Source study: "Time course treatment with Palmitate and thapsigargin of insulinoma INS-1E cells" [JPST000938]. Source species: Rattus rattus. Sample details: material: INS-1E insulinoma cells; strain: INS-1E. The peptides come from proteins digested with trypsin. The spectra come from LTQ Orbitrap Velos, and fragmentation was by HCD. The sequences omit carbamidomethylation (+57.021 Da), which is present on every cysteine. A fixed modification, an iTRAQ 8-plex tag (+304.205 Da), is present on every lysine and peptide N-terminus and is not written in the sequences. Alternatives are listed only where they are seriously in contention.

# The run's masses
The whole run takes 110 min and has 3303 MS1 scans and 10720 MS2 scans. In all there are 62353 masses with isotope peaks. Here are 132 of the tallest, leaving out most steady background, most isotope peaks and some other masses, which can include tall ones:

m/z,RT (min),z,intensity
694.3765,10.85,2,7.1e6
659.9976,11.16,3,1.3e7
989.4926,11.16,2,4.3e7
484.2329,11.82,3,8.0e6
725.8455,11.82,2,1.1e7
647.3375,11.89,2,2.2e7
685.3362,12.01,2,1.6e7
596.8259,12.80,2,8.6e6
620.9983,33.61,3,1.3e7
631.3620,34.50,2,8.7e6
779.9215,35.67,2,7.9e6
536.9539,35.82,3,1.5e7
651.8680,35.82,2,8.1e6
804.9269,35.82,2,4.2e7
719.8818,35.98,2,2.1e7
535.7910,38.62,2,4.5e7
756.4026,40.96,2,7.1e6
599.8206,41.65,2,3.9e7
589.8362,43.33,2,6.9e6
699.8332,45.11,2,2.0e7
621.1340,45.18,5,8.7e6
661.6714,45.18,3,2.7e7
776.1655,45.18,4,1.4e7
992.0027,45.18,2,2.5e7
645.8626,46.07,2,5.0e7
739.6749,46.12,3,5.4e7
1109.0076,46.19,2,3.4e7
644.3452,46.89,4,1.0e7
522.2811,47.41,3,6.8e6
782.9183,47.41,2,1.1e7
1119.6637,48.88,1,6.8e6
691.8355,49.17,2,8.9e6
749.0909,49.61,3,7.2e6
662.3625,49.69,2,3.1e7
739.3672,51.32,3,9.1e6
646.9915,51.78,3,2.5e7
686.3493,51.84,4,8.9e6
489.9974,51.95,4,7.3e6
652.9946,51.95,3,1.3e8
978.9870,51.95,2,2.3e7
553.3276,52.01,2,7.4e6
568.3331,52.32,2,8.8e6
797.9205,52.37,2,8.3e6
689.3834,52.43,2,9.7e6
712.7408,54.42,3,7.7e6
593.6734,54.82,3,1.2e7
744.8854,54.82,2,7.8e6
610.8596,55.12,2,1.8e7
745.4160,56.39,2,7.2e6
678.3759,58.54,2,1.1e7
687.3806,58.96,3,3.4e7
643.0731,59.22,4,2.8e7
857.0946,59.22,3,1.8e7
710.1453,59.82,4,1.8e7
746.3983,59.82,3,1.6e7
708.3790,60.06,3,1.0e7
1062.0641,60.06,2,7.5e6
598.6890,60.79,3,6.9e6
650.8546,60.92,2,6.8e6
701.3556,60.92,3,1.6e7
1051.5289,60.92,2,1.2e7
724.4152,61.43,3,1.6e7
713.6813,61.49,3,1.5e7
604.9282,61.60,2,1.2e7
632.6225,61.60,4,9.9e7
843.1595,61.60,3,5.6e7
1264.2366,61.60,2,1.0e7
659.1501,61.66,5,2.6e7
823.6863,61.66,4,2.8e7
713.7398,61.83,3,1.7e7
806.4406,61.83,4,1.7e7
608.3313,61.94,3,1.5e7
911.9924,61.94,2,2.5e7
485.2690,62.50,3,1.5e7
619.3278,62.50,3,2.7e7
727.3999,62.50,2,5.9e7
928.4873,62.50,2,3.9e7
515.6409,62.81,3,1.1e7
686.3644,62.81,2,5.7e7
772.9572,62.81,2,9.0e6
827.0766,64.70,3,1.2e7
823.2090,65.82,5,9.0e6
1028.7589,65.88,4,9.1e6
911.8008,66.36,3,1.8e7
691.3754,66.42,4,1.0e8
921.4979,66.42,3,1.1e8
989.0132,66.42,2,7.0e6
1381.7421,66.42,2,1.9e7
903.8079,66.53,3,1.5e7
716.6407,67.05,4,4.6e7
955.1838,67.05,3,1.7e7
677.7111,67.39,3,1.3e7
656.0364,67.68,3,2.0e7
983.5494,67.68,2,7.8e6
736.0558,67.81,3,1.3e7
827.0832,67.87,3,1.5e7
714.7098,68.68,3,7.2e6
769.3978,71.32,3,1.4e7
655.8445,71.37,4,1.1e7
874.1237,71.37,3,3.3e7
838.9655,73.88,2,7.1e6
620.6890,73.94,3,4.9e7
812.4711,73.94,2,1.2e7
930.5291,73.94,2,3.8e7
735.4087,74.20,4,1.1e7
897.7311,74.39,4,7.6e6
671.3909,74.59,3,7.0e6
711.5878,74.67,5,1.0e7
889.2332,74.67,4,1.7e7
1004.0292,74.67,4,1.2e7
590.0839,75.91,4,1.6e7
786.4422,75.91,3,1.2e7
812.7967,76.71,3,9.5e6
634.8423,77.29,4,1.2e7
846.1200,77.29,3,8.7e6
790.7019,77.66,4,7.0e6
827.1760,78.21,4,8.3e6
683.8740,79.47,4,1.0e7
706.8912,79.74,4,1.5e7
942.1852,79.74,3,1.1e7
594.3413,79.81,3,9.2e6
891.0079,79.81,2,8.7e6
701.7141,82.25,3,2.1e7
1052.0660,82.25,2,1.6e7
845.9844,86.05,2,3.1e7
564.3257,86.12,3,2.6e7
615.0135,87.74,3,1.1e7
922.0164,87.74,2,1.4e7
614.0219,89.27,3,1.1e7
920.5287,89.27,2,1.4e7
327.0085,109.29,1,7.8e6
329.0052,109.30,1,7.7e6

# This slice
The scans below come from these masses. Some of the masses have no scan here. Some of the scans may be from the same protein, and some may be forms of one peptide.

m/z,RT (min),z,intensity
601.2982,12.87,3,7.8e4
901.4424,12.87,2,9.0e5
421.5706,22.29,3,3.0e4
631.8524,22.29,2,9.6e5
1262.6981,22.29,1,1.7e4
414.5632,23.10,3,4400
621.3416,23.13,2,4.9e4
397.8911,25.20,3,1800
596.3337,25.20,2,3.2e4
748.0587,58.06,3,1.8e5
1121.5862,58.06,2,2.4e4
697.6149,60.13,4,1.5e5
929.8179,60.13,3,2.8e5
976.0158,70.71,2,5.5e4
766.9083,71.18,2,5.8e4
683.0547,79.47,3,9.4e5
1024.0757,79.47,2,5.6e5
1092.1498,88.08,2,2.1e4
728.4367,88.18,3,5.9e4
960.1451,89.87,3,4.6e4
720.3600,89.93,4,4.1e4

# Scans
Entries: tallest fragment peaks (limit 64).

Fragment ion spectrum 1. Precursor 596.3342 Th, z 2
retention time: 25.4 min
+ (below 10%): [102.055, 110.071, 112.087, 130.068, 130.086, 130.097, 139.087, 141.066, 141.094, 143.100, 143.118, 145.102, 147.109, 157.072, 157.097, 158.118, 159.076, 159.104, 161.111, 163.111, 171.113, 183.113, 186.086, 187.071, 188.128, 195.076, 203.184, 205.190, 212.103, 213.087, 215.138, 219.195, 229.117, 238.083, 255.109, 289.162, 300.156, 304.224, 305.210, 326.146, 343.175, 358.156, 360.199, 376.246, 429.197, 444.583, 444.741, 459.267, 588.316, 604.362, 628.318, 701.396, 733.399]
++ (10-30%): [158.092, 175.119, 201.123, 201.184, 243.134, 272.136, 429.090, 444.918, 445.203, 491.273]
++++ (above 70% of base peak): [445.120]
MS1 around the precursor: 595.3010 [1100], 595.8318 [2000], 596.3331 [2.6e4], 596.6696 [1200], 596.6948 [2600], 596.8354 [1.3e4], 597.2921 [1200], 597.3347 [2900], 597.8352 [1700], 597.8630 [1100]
Peak identities: imm. E (102.055), imm. R-NH3 (112.087), y1-NH3 (158.092), y1 (175.119), y2-NH3 (272.136), y2 (289.162), int. EVA (300.156), intact tag (305.210), y3-NH3 (343.175), int. DLE (358.156), y3 (360.199), b1 (376.246), y4 (459.267), b2 (491.273), y5 (588.316), b3 (604.362), y6 (701.396), b4 (733.399)
Proposed peptide: ADLEVANR
Est. probability: 99%
Runners-up: -
From: Protein fem-1 homolog A (Fem1a, Q4V890, Rattus norvegicus)

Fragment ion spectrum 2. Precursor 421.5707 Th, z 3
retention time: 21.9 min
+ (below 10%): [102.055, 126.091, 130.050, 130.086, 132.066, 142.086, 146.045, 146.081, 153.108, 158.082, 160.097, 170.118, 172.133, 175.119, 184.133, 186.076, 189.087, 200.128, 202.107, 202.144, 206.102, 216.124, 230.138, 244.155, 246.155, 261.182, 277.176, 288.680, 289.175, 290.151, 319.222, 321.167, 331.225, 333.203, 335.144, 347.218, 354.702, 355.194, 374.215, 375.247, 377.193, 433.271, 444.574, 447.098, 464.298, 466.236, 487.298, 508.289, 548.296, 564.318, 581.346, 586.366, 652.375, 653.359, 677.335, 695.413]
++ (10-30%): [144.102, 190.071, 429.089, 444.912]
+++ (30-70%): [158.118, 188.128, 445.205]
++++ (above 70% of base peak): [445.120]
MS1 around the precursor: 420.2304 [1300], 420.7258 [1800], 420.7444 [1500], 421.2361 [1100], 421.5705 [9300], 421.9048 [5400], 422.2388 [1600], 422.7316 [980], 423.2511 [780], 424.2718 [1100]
Peak identities: imm. E (102.055), y1 (175.119), y4 2+ (244.155), y2 (246.155), y3 (374.215), b1 (433.271), y4 (487.298), b2 (548.296), y5 (586.366), b3 (677.335)
Proposed peptide: QDEVLQAR
Est. probability: 90%
Runners-up: -
From: Myosin heavy chain 14 (Myh14, A0A8I6A9A3, Rattus norvegicus)

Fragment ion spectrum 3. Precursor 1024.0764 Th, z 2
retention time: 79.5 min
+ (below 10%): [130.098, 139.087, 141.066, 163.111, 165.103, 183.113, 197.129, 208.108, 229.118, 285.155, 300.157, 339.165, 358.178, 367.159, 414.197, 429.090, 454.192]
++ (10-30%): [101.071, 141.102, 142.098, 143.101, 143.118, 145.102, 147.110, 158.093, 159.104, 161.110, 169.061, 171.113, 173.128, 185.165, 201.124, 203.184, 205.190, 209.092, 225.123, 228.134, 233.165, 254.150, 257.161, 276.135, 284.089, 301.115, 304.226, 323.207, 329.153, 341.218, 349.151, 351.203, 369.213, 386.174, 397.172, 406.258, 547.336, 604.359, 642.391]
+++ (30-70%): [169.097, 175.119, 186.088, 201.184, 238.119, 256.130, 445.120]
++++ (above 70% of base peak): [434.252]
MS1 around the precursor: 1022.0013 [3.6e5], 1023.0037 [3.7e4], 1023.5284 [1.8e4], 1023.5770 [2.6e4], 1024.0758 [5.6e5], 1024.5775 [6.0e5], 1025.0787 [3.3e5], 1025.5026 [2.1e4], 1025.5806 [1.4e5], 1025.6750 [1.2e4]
Peak identities: imm. Q (101.071), y1-NH3 (158.093), y1 (175.119), int. PAS-H2O (238.119), int. PAS (256.130), y2-NH3 (257.161), int. GLN (285.155), int. ADL (300.157), int. NAD (301.115), int. PASL (369.213), a1 (406.258), int. LNAD (414.197), b1 (434.252), b2 (547.336), b3 (604.359), y6 (642.391)
Proposed peptide: ELGLNADLFQPASLVR
Est. probability: 90%
Runners-up: -
From: E3 ubiquitin-protein ligase HECTD3 (Hectd3, F1LVZ9, Rattus norvegicus)

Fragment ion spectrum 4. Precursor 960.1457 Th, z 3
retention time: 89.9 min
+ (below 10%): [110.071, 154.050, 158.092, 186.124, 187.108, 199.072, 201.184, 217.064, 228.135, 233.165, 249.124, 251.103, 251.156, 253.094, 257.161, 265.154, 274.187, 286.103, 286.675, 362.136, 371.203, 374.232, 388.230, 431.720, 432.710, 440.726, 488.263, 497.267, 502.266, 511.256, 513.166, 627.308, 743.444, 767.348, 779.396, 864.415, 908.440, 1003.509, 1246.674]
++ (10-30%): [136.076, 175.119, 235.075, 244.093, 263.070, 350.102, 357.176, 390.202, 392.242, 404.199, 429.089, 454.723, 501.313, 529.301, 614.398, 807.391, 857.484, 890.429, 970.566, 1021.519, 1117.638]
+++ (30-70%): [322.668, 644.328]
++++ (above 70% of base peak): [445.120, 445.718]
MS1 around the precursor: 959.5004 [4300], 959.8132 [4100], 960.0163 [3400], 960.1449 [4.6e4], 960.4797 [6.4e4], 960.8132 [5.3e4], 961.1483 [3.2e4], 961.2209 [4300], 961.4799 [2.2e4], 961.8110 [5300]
Peak identities: imm. H (110.071), imm. Y (136.076), y1-NH3 (158.092), y1 (175.119), int. SM[Oxidation]-H2O (217.064), int. IN (228.135), int. SM[Oxidation] (235.075), int. NE (244.093), int. YS (251.103), y4 2+ (251.156), int. HD (253.094), y2-NH3 (257.161), int. M[Oxidation]D (263.070), b2 2+ (265.154), y2 (274.187), b3 2+ (322.668), int. SM[Oxidation]D (350.102), int. INE (357.176), int. M[Oxidation]DV (362.136), y3-NH3 (371.203), y3 (388.230), int. EFI (390.202), b1 (392.242), b4 2+ (404.199), b5-H2O 2+ (445.718), b5 2+ (454.723), y4 (501.313), b6-H2O 2+ (502.266), int. YSM[Oxidation]D (513.166), b2 (529.301), y5 (614.398), b8-H2O 2+ (627.308), b3 (644.328), y6 (743.444), b10 2+ (767.348), a4 (779.396), b4 (807.391), y7 (857.484), b5-H2O (890.429), b5 (908.440), y8 (970.566), b6-H2O (1003.509), b6 (1021.519), y9 (1117.638), y10 (1246.674)
Proposed peptide: SHDYTIYSM[Oxidation]DVEFINEILNVR
Est. probability: 99%
Runners-up: -
From: Uncharacterized protein C6orf136 homolog (Q6MG12, Rattus norvegicus)

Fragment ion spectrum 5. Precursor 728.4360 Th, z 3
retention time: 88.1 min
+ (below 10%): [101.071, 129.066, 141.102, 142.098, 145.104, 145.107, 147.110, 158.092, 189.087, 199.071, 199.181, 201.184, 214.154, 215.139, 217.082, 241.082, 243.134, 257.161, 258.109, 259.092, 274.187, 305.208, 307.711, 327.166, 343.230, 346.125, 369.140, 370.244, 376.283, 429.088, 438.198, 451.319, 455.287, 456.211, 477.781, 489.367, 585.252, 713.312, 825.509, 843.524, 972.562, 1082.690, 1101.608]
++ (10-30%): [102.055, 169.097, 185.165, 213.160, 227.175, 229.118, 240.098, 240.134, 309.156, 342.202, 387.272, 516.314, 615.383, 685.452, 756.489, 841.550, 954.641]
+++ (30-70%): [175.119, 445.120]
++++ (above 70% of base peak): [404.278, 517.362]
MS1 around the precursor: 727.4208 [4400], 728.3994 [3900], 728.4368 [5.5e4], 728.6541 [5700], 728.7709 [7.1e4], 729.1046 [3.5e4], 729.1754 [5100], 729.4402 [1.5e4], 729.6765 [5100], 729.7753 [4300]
Peak identities: imm. Q (101.071), imm. E (102.055), int. PA-CO (141.102), y1-NH3 (158.092), int. PA (169.097), y1 (175.119), int. LV-CO (185.165), int. SE-CO (189.087), int. SE-H2O (199.071), int. LL-CO (199.181), int. LV (213.160), int. EL-CO (215.139), int. SE (217.082), int. LL (227.175), int. VE (229.118), int. EQ-H2O (240.098), int. PAA (240.134), int. EE-H2O (241.082), int. EL (243.134), y2-NH3 (257.161), int. EQ (258.109), int. EE (259.092), y2 (274.187), intact tag (305.208), int. PAAS (327.166), int. LVE (342.202), int. SEE (346.125), y3-NH3 (370.244), a1 (376.283), y3 (387.272), b1 (404.278), int. LLVE (455.287), int. PAASE (456.211), a2 (489.367), y4 (516.314), b2 (517.362), int. PAASEE (585.252), y5 (615.383), b4 (685.452), b5 (756.489), b6-H2O (825.509), y7 (841.550), b6 (843.524), y8 (954.641), b7 (972.562), y9 (1082.690), b8 (1101.608)
Proposed peptide: VIPAASEEQLLLVELVR
Est. probability: 99%
Runners-up: -
From: DOP1 leucine zipper like protein A (Dop1a, D4A0Y2, Rattus norvegicus)

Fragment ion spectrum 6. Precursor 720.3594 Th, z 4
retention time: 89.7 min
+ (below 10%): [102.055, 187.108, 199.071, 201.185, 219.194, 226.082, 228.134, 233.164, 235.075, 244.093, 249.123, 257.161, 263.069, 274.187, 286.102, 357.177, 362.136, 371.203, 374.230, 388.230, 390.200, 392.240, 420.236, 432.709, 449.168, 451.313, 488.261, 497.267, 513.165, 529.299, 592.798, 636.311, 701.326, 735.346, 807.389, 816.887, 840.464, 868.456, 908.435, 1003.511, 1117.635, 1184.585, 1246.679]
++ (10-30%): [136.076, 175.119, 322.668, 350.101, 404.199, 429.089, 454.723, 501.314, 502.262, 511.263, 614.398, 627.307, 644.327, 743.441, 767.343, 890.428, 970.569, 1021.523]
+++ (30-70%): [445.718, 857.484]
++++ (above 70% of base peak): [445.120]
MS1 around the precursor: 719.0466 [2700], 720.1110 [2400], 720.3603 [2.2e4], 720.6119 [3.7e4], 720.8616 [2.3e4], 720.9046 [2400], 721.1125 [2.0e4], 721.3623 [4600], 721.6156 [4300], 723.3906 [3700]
Same neutral mass as scan 4, at another charge and at about the same time. Shared peaks include scan 4's y3, y4, y5, y6, y7, y8, y9 and y10.
Peak identities: imm. E (102.055), imm. Y (136.076), y1 (175.119), int. NE-H2O (226.082), int. IN (228.134), int. SM[Oxidation] (235.075), int. NE (244.093), y2-NH3 (257.161), int. M[Oxidation]D (263.069), y2 (274.187), b3 2+ (322.668), int. SM[Oxidation]D (350.101), int. INE (357.177), int. M[Oxidation]DV (362.136), y3-NH3 (371.203), y3 (388.230), int. EFI (390.200), b1 (392.240), b4 2+ (404.199), y7-H2O 2+ (420.236), b5-H2O 2+ (445.718), int. SM[Oxidation]DV (449.168), b5 2+ (454.723), y4 (501.314), b6-H2O 2+ (502.262), b6 2+ (511.263), int. YSM[Oxidation]D (513.165), b2 (529.299), b7 2+ (592.798), y5 (614.398), b8-H2O 2+ (627.307), b8 2+ (636.311), b3 (644.327), y6 (743.441), b10 2+ (767.343), b4 (807.389), b11 2+ (816.887), y7-NH3 (840.464), y7 (857.484), b5-H2O (890.428), b5 (908.435), y8 (970.569), b6-H2O (1003.511), b6 (1021.523), y9 (1117.635), b7 (1184.585), y10 (1246.679)
Proposed peptide: SHDYTIYSM[Oxidation]DVEFINEILNVR
Est. probability: 99%
Runners-up: -
From: Uncharacterized protein C6orf136 homolog (Q6MG12, Rattus norvegicus)

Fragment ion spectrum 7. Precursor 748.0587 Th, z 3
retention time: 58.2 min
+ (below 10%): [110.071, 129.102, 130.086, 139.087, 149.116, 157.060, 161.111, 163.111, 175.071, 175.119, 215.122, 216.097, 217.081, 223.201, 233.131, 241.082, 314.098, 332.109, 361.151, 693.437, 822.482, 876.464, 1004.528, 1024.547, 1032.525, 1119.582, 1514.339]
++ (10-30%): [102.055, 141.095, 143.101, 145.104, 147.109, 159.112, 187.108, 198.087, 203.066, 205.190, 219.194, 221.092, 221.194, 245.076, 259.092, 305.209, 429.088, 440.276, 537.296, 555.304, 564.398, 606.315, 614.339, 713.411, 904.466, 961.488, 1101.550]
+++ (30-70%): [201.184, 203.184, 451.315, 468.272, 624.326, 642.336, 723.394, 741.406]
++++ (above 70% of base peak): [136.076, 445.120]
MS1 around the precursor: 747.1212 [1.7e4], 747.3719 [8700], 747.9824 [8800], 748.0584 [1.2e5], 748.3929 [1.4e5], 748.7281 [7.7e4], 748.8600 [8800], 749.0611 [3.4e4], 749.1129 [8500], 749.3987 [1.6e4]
Peak identities: imm. E (102.055), imm. Y (136.076), int. SS-H2O (157.060), int. SV-CO (159.112), int. SS (175.071), int. SV (187.108), int. GAS-H2O (198.087), int. SD (203.066), int. GAS (216.097), int. DE-CO (217.081), int. YG (221.092), int. EE-H2O (241.082), int. DE (245.076), int. EE (259.092), intact tag (305.209), int. SDE-H2O (314.098), int. SDE (332.109), a1 (440.276), y1 (451.315), b1 (468.272), b2-H2O (537.296), b2 (555.304), y2 (564.398), a3 (614.339), b3-H2O (624.326), b3 (642.336), y3 (693.437), a4 (713.411), b4-H2O (723.394), b4 (741.406), y4 (822.482), a5 (876.464), b5 (904.466), b6 (961.488), a7 (1004.528), y6 (1024.547), b7 (1032.525), b8-H2O (1101.550)
Proposed peptide: YSSVYGASVSDEELK
Est. probability: 99%
Runners-up: -
From: Coiled-coil-helix-coiled-coil-helix domain containing 3 (Chchd3, A0A8I6AD55, Rattus norvegicus)

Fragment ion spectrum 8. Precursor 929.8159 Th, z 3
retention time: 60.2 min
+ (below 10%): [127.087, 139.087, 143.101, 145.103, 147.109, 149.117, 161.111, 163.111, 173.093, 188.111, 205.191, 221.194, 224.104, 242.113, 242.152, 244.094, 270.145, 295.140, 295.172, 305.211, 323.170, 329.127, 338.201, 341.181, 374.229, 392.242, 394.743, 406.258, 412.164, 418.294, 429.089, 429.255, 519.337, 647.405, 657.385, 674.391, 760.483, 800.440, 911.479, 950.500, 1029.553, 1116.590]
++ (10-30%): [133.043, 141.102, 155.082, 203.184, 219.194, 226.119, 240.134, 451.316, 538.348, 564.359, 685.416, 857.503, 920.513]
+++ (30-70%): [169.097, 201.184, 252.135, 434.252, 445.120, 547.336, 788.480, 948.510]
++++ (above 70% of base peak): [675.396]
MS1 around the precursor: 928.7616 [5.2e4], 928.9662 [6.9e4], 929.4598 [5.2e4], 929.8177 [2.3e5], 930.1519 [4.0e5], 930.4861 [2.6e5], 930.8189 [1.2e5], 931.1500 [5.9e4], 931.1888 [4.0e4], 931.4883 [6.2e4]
Peak identities: int. GP-CO (127.087), imm. C(cam) (133.043), int. PA-CO (141.102), int. GP (155.082), int. PA (169.097), int. AT (173.093), int. SGP-H2O (224.104), int. GPA (226.119), int. PAA (240.134), int. SGP (242.113), int. LQ (242.152), int. QD (244.094), int. PAT-H2O (252.135), int. PAT (270.145), intact tag (305.211), int. CPA (329.127), int. PATA (341.181), a1 (406.258), b1 (434.252), y1 (451.316), a2 (519.337), y2 (538.348), b2 (547.336), a3 (647.405), b3-H2O (657.385), b3 (675.396), y3 (685.416), a4 (760.483), b4 (788.480), y4 (800.440), y5-NH3 (911.479), a5 (920.513), b5 (948.510), y6 (1029.553), b7 (1116.590)
Proposed peptide: ELQICPATASSGPAATQDFSK
Est. probability: 99%
Runners-up: -
From: Tyrosine-protein kinase (Q2PYT3, Rattus norvegicus)

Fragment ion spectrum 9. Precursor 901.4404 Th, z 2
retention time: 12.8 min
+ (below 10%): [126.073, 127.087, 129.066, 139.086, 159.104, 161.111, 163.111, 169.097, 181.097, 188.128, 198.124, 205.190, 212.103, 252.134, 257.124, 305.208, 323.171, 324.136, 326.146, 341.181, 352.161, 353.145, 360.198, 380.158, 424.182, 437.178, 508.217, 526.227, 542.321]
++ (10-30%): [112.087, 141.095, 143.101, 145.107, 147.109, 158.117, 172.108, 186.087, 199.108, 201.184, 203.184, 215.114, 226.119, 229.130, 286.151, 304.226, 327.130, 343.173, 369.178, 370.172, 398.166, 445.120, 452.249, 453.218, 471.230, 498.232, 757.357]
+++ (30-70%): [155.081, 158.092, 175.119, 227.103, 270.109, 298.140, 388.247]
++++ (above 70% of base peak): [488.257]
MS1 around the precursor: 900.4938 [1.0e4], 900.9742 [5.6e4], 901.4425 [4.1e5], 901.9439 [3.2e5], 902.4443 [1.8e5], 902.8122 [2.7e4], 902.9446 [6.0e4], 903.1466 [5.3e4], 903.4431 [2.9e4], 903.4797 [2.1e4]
Peak identities: imm. R-NH3 (112.087), y1-NH3 (158.092), y1 (175.119), int. GAG (186.087), y2-NH3 (215.114), int. PGA (226.119), int. GAGA (257.124), int. PGD (270.109), y3-NH3 (286.151), int. APE (298.140), intact tag (305.208), int. PGAP (323.171), int. PGDG (327.130), y4-NH3 (343.173), y4 (360.198), int. APEA (369.178), int. PGDGA (398.166), b1 (452.249), y6-NH3 (471.230), y6 (488.257), b3-CH4SO (542.321), y9 (757.357)
Proposed peptide: M[Oxidation]PGAPEAAPGDGAGAGR
Est. probability: 90%
Runners-up: -
From: a variant or close relative of Rho-associated protein kinase 2 (Rock2, Q62868, Rattus norvegicus)

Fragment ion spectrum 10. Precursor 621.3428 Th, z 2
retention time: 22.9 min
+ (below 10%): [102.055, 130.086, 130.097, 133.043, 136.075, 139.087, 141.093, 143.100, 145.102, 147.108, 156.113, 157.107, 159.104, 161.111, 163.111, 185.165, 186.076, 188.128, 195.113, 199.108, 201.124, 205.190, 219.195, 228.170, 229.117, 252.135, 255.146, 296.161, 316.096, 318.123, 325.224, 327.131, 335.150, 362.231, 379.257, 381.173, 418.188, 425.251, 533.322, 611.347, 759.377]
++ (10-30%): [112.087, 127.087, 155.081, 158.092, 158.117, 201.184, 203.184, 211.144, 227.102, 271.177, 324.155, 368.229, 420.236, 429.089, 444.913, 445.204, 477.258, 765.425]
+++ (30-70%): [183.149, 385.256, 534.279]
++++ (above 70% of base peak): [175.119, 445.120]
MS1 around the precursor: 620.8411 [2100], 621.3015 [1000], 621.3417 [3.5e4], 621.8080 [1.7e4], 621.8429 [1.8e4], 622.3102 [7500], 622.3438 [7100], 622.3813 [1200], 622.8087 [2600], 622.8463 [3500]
Peak identities: imm. E (102.055), imm. R-NH3 (112.087), y1-H2O (157.107), y1-NH3 (158.092), y1 (175.119), int. GPP (252.135), y2-NH3 (271.177), int. PPE (324.155), b1 (362.231), y3-NH3 (368.229), int. GPPE (381.173), y3 (385.256), b2 (477.258), b3 (534.279), y5 (611.347), y7 (765.425)
Proposed peptide: GDGPPEPLR
Est. probability: 99%
Runners-up: -
From: E3 ubiquitin-protein ligase TRIM35 (Trim35, Q5RKG6, Rattus norvegicus)

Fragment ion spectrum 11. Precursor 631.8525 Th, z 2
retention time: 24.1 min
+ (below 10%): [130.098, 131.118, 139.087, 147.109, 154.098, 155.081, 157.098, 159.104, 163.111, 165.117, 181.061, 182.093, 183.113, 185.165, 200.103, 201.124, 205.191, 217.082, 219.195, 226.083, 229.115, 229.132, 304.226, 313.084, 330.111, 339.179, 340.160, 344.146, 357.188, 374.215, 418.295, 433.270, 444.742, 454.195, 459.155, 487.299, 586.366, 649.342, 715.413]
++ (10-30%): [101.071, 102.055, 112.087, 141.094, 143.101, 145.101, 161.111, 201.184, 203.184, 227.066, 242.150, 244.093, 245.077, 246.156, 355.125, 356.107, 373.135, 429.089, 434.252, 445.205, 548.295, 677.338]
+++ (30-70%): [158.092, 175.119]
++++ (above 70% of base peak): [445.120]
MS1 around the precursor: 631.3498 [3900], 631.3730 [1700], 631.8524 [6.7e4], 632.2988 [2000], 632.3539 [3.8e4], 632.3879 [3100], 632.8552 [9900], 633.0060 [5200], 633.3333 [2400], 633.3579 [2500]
The same neutral mass as scan 2, in a different charge state, but 2 min later. The peaks in common include scan 2's b1, b2, b3, y1, y2, y3, y4 and y5.
Peak identities: imm. Q (101.071), imm. E (102.055), imm. R-NH3 (112.087), y1-NH3 (158.092), y1 (175.119), y2-NH3 (229.132), y2 (246.156), int. DEV (344.146), y3-NH3 (357.188), y3 (374.215), b1 (433.270), y4 (487.299), b2 (548.295), y5 (586.366), a3 (649.342), b3 (677.338), y6 (715.413)
Proposed peptide: QDEVLQAR
Est. probability: 99%
Runners-up: -
From: Myosin heavy chain 14 (Myh14, A0A8I6A9A3, Rattus norvegicus)

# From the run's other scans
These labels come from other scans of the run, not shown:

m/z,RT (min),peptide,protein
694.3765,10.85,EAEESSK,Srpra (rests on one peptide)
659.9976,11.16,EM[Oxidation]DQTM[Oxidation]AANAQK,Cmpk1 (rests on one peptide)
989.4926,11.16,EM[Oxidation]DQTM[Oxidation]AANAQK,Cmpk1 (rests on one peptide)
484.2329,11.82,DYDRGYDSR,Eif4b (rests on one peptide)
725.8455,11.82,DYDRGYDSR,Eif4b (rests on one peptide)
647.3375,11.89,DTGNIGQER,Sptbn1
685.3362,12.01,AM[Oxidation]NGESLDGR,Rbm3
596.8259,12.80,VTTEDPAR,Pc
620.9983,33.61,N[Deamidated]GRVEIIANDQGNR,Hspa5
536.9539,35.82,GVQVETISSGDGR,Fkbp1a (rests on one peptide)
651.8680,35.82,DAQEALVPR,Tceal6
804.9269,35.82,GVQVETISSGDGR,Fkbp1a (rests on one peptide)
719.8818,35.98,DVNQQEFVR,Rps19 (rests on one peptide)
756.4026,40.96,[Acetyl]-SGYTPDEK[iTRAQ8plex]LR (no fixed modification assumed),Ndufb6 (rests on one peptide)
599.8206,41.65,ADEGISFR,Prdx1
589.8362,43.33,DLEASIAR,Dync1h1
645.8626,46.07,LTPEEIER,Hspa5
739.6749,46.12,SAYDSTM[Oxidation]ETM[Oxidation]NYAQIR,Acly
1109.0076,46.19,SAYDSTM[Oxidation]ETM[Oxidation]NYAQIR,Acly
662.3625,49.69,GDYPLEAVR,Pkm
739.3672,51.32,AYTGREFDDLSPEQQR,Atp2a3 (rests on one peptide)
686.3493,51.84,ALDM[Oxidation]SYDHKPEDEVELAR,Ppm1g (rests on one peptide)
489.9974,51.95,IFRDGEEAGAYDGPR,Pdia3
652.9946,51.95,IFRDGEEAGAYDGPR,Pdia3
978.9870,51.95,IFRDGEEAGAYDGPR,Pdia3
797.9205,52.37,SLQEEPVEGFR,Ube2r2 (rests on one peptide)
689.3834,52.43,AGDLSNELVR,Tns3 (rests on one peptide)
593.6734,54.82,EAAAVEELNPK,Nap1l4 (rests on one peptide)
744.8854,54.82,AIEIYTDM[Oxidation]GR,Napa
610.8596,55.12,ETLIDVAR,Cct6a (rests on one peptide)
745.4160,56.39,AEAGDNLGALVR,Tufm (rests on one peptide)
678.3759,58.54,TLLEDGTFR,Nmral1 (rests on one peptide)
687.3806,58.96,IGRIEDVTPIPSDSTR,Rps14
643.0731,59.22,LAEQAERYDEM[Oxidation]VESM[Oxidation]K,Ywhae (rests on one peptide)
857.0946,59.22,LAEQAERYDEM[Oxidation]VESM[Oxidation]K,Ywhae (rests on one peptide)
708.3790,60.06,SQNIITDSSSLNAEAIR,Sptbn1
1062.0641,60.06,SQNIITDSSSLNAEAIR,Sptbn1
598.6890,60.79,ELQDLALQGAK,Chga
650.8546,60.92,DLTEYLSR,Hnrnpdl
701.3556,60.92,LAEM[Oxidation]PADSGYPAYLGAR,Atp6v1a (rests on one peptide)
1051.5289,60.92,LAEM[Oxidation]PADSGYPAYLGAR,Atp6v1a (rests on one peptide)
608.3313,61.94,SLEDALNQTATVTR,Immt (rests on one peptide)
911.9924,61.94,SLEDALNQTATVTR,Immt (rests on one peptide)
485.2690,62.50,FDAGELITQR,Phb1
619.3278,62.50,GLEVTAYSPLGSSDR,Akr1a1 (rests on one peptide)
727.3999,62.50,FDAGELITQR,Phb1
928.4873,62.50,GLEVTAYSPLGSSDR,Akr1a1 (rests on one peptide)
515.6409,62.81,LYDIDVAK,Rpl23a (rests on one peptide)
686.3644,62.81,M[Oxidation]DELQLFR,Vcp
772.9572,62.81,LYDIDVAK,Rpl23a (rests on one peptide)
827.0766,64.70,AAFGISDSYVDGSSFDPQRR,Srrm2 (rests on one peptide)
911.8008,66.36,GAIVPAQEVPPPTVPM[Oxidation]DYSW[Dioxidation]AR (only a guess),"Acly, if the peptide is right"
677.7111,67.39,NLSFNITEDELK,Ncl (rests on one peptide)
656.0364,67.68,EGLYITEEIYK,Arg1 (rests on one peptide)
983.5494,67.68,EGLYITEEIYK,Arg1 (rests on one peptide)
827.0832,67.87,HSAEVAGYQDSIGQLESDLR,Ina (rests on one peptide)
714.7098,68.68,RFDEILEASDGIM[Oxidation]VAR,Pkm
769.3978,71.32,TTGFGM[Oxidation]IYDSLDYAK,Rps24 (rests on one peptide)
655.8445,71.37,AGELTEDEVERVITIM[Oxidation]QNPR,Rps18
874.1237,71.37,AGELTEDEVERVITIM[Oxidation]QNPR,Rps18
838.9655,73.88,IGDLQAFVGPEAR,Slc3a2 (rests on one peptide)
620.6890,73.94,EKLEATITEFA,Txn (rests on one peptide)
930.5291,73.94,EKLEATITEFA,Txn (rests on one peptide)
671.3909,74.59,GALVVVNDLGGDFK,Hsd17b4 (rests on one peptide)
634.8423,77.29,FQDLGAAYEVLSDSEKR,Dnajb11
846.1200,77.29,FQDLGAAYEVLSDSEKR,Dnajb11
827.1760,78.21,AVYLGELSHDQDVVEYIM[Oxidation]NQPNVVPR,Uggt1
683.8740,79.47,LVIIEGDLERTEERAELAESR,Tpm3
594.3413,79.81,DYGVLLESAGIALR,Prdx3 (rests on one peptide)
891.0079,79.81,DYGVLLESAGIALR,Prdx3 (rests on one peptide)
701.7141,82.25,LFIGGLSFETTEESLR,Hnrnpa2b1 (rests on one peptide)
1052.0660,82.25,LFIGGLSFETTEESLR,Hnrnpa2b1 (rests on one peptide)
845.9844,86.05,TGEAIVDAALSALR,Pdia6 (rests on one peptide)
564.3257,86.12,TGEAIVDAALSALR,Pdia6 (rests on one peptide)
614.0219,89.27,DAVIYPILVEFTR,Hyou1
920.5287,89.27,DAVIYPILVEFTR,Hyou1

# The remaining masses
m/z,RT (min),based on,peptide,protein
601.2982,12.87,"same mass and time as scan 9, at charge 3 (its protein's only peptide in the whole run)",M[Oxidation]PGAPEAAPGDGAGAGR,a variant or close relative of Rock2 (rests on one peptide)
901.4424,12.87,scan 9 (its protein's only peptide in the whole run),M[Oxidation]PGAPEAAPGDGAGAGR,a variant or close relative of Rock2 (rests on one peptide)
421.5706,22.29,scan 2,QDEVLQAR,Myh14
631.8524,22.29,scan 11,QDEVLQAR,Myh14
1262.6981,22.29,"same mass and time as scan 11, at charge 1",QDEVLQAR,Myh14
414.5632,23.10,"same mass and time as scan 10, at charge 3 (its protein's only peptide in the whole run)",GDGPPEPLR,Trim35 (rests on one peptide)
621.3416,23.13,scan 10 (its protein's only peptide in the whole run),GDGPPEPLR,Trim35 (rests on one peptide)
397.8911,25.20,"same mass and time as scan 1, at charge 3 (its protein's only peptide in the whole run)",ADLEVANR,Fem1a (rests on one peptide)
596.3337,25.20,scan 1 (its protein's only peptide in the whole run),ADLEVANR,Fem1a (rests on one peptide)
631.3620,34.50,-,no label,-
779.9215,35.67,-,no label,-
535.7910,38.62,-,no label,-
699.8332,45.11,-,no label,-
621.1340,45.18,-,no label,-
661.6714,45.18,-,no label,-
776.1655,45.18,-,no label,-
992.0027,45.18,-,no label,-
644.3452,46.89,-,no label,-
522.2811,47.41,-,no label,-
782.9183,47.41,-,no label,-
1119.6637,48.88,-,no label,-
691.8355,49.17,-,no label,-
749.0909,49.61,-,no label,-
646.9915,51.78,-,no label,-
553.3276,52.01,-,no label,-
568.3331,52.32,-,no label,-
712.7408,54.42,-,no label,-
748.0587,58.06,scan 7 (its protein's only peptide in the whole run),YSSVYGASVSDEELK,Chchd3 (rests on one peptide)
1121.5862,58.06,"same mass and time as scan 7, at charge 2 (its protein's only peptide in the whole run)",YSSVYGASVSDEELK,Chchd3 (rests on one peptide)
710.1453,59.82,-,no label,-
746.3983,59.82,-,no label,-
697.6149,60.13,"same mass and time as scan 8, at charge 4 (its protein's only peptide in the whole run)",ELQICPATASSGPAATQDFSK,Tyrosine-protein kinase (Q2PYT3) (rests on one peptide)
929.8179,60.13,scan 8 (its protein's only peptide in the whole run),ELQICPATASSGPAATQDFSK,Tyrosine-protein kinase (Q2PYT3) (rests on one peptide)
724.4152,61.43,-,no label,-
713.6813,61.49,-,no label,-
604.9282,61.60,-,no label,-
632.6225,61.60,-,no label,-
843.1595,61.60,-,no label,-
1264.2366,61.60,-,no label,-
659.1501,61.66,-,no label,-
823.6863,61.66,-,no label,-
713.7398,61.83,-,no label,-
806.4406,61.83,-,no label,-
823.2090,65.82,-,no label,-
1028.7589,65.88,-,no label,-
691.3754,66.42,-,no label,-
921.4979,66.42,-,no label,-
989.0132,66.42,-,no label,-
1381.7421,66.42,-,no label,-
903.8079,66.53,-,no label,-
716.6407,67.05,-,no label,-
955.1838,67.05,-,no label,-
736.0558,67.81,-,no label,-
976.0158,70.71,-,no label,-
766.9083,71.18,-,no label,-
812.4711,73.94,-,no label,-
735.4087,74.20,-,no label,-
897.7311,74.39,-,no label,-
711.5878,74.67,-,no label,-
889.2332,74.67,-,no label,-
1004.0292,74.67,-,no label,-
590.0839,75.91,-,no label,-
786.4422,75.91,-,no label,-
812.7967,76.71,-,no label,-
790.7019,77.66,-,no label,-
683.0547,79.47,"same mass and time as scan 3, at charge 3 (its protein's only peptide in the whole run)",ELGLNADLFQPASLVR,Hectd3 (rests on one peptide)
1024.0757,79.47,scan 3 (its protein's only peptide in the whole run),ELGLNADLFQPASLVR,Hectd3 (rests on one peptide)
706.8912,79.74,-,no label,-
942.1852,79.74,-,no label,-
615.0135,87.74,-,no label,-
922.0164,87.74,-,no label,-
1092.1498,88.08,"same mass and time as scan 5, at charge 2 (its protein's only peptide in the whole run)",VIPAASEEQLLLVELVR,Dop1a (rests on one peptide)
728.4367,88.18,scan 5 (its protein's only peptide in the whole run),VIPAASEEQLLLVELVR,Dop1a (rests on one peptide)
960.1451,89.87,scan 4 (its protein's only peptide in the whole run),SHDYTIYSM[Oxidation]DVEFINEILNVR,Uncharacterized protein C6orf136 homolog (Q6MG12) (rests on one peptide)
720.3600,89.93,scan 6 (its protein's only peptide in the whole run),SHDYTIYSM[Oxidation]DVEFINEILNVR,Uncharacterized protein C6orf136 homolog (Q6MG12) (rests on one peptide)
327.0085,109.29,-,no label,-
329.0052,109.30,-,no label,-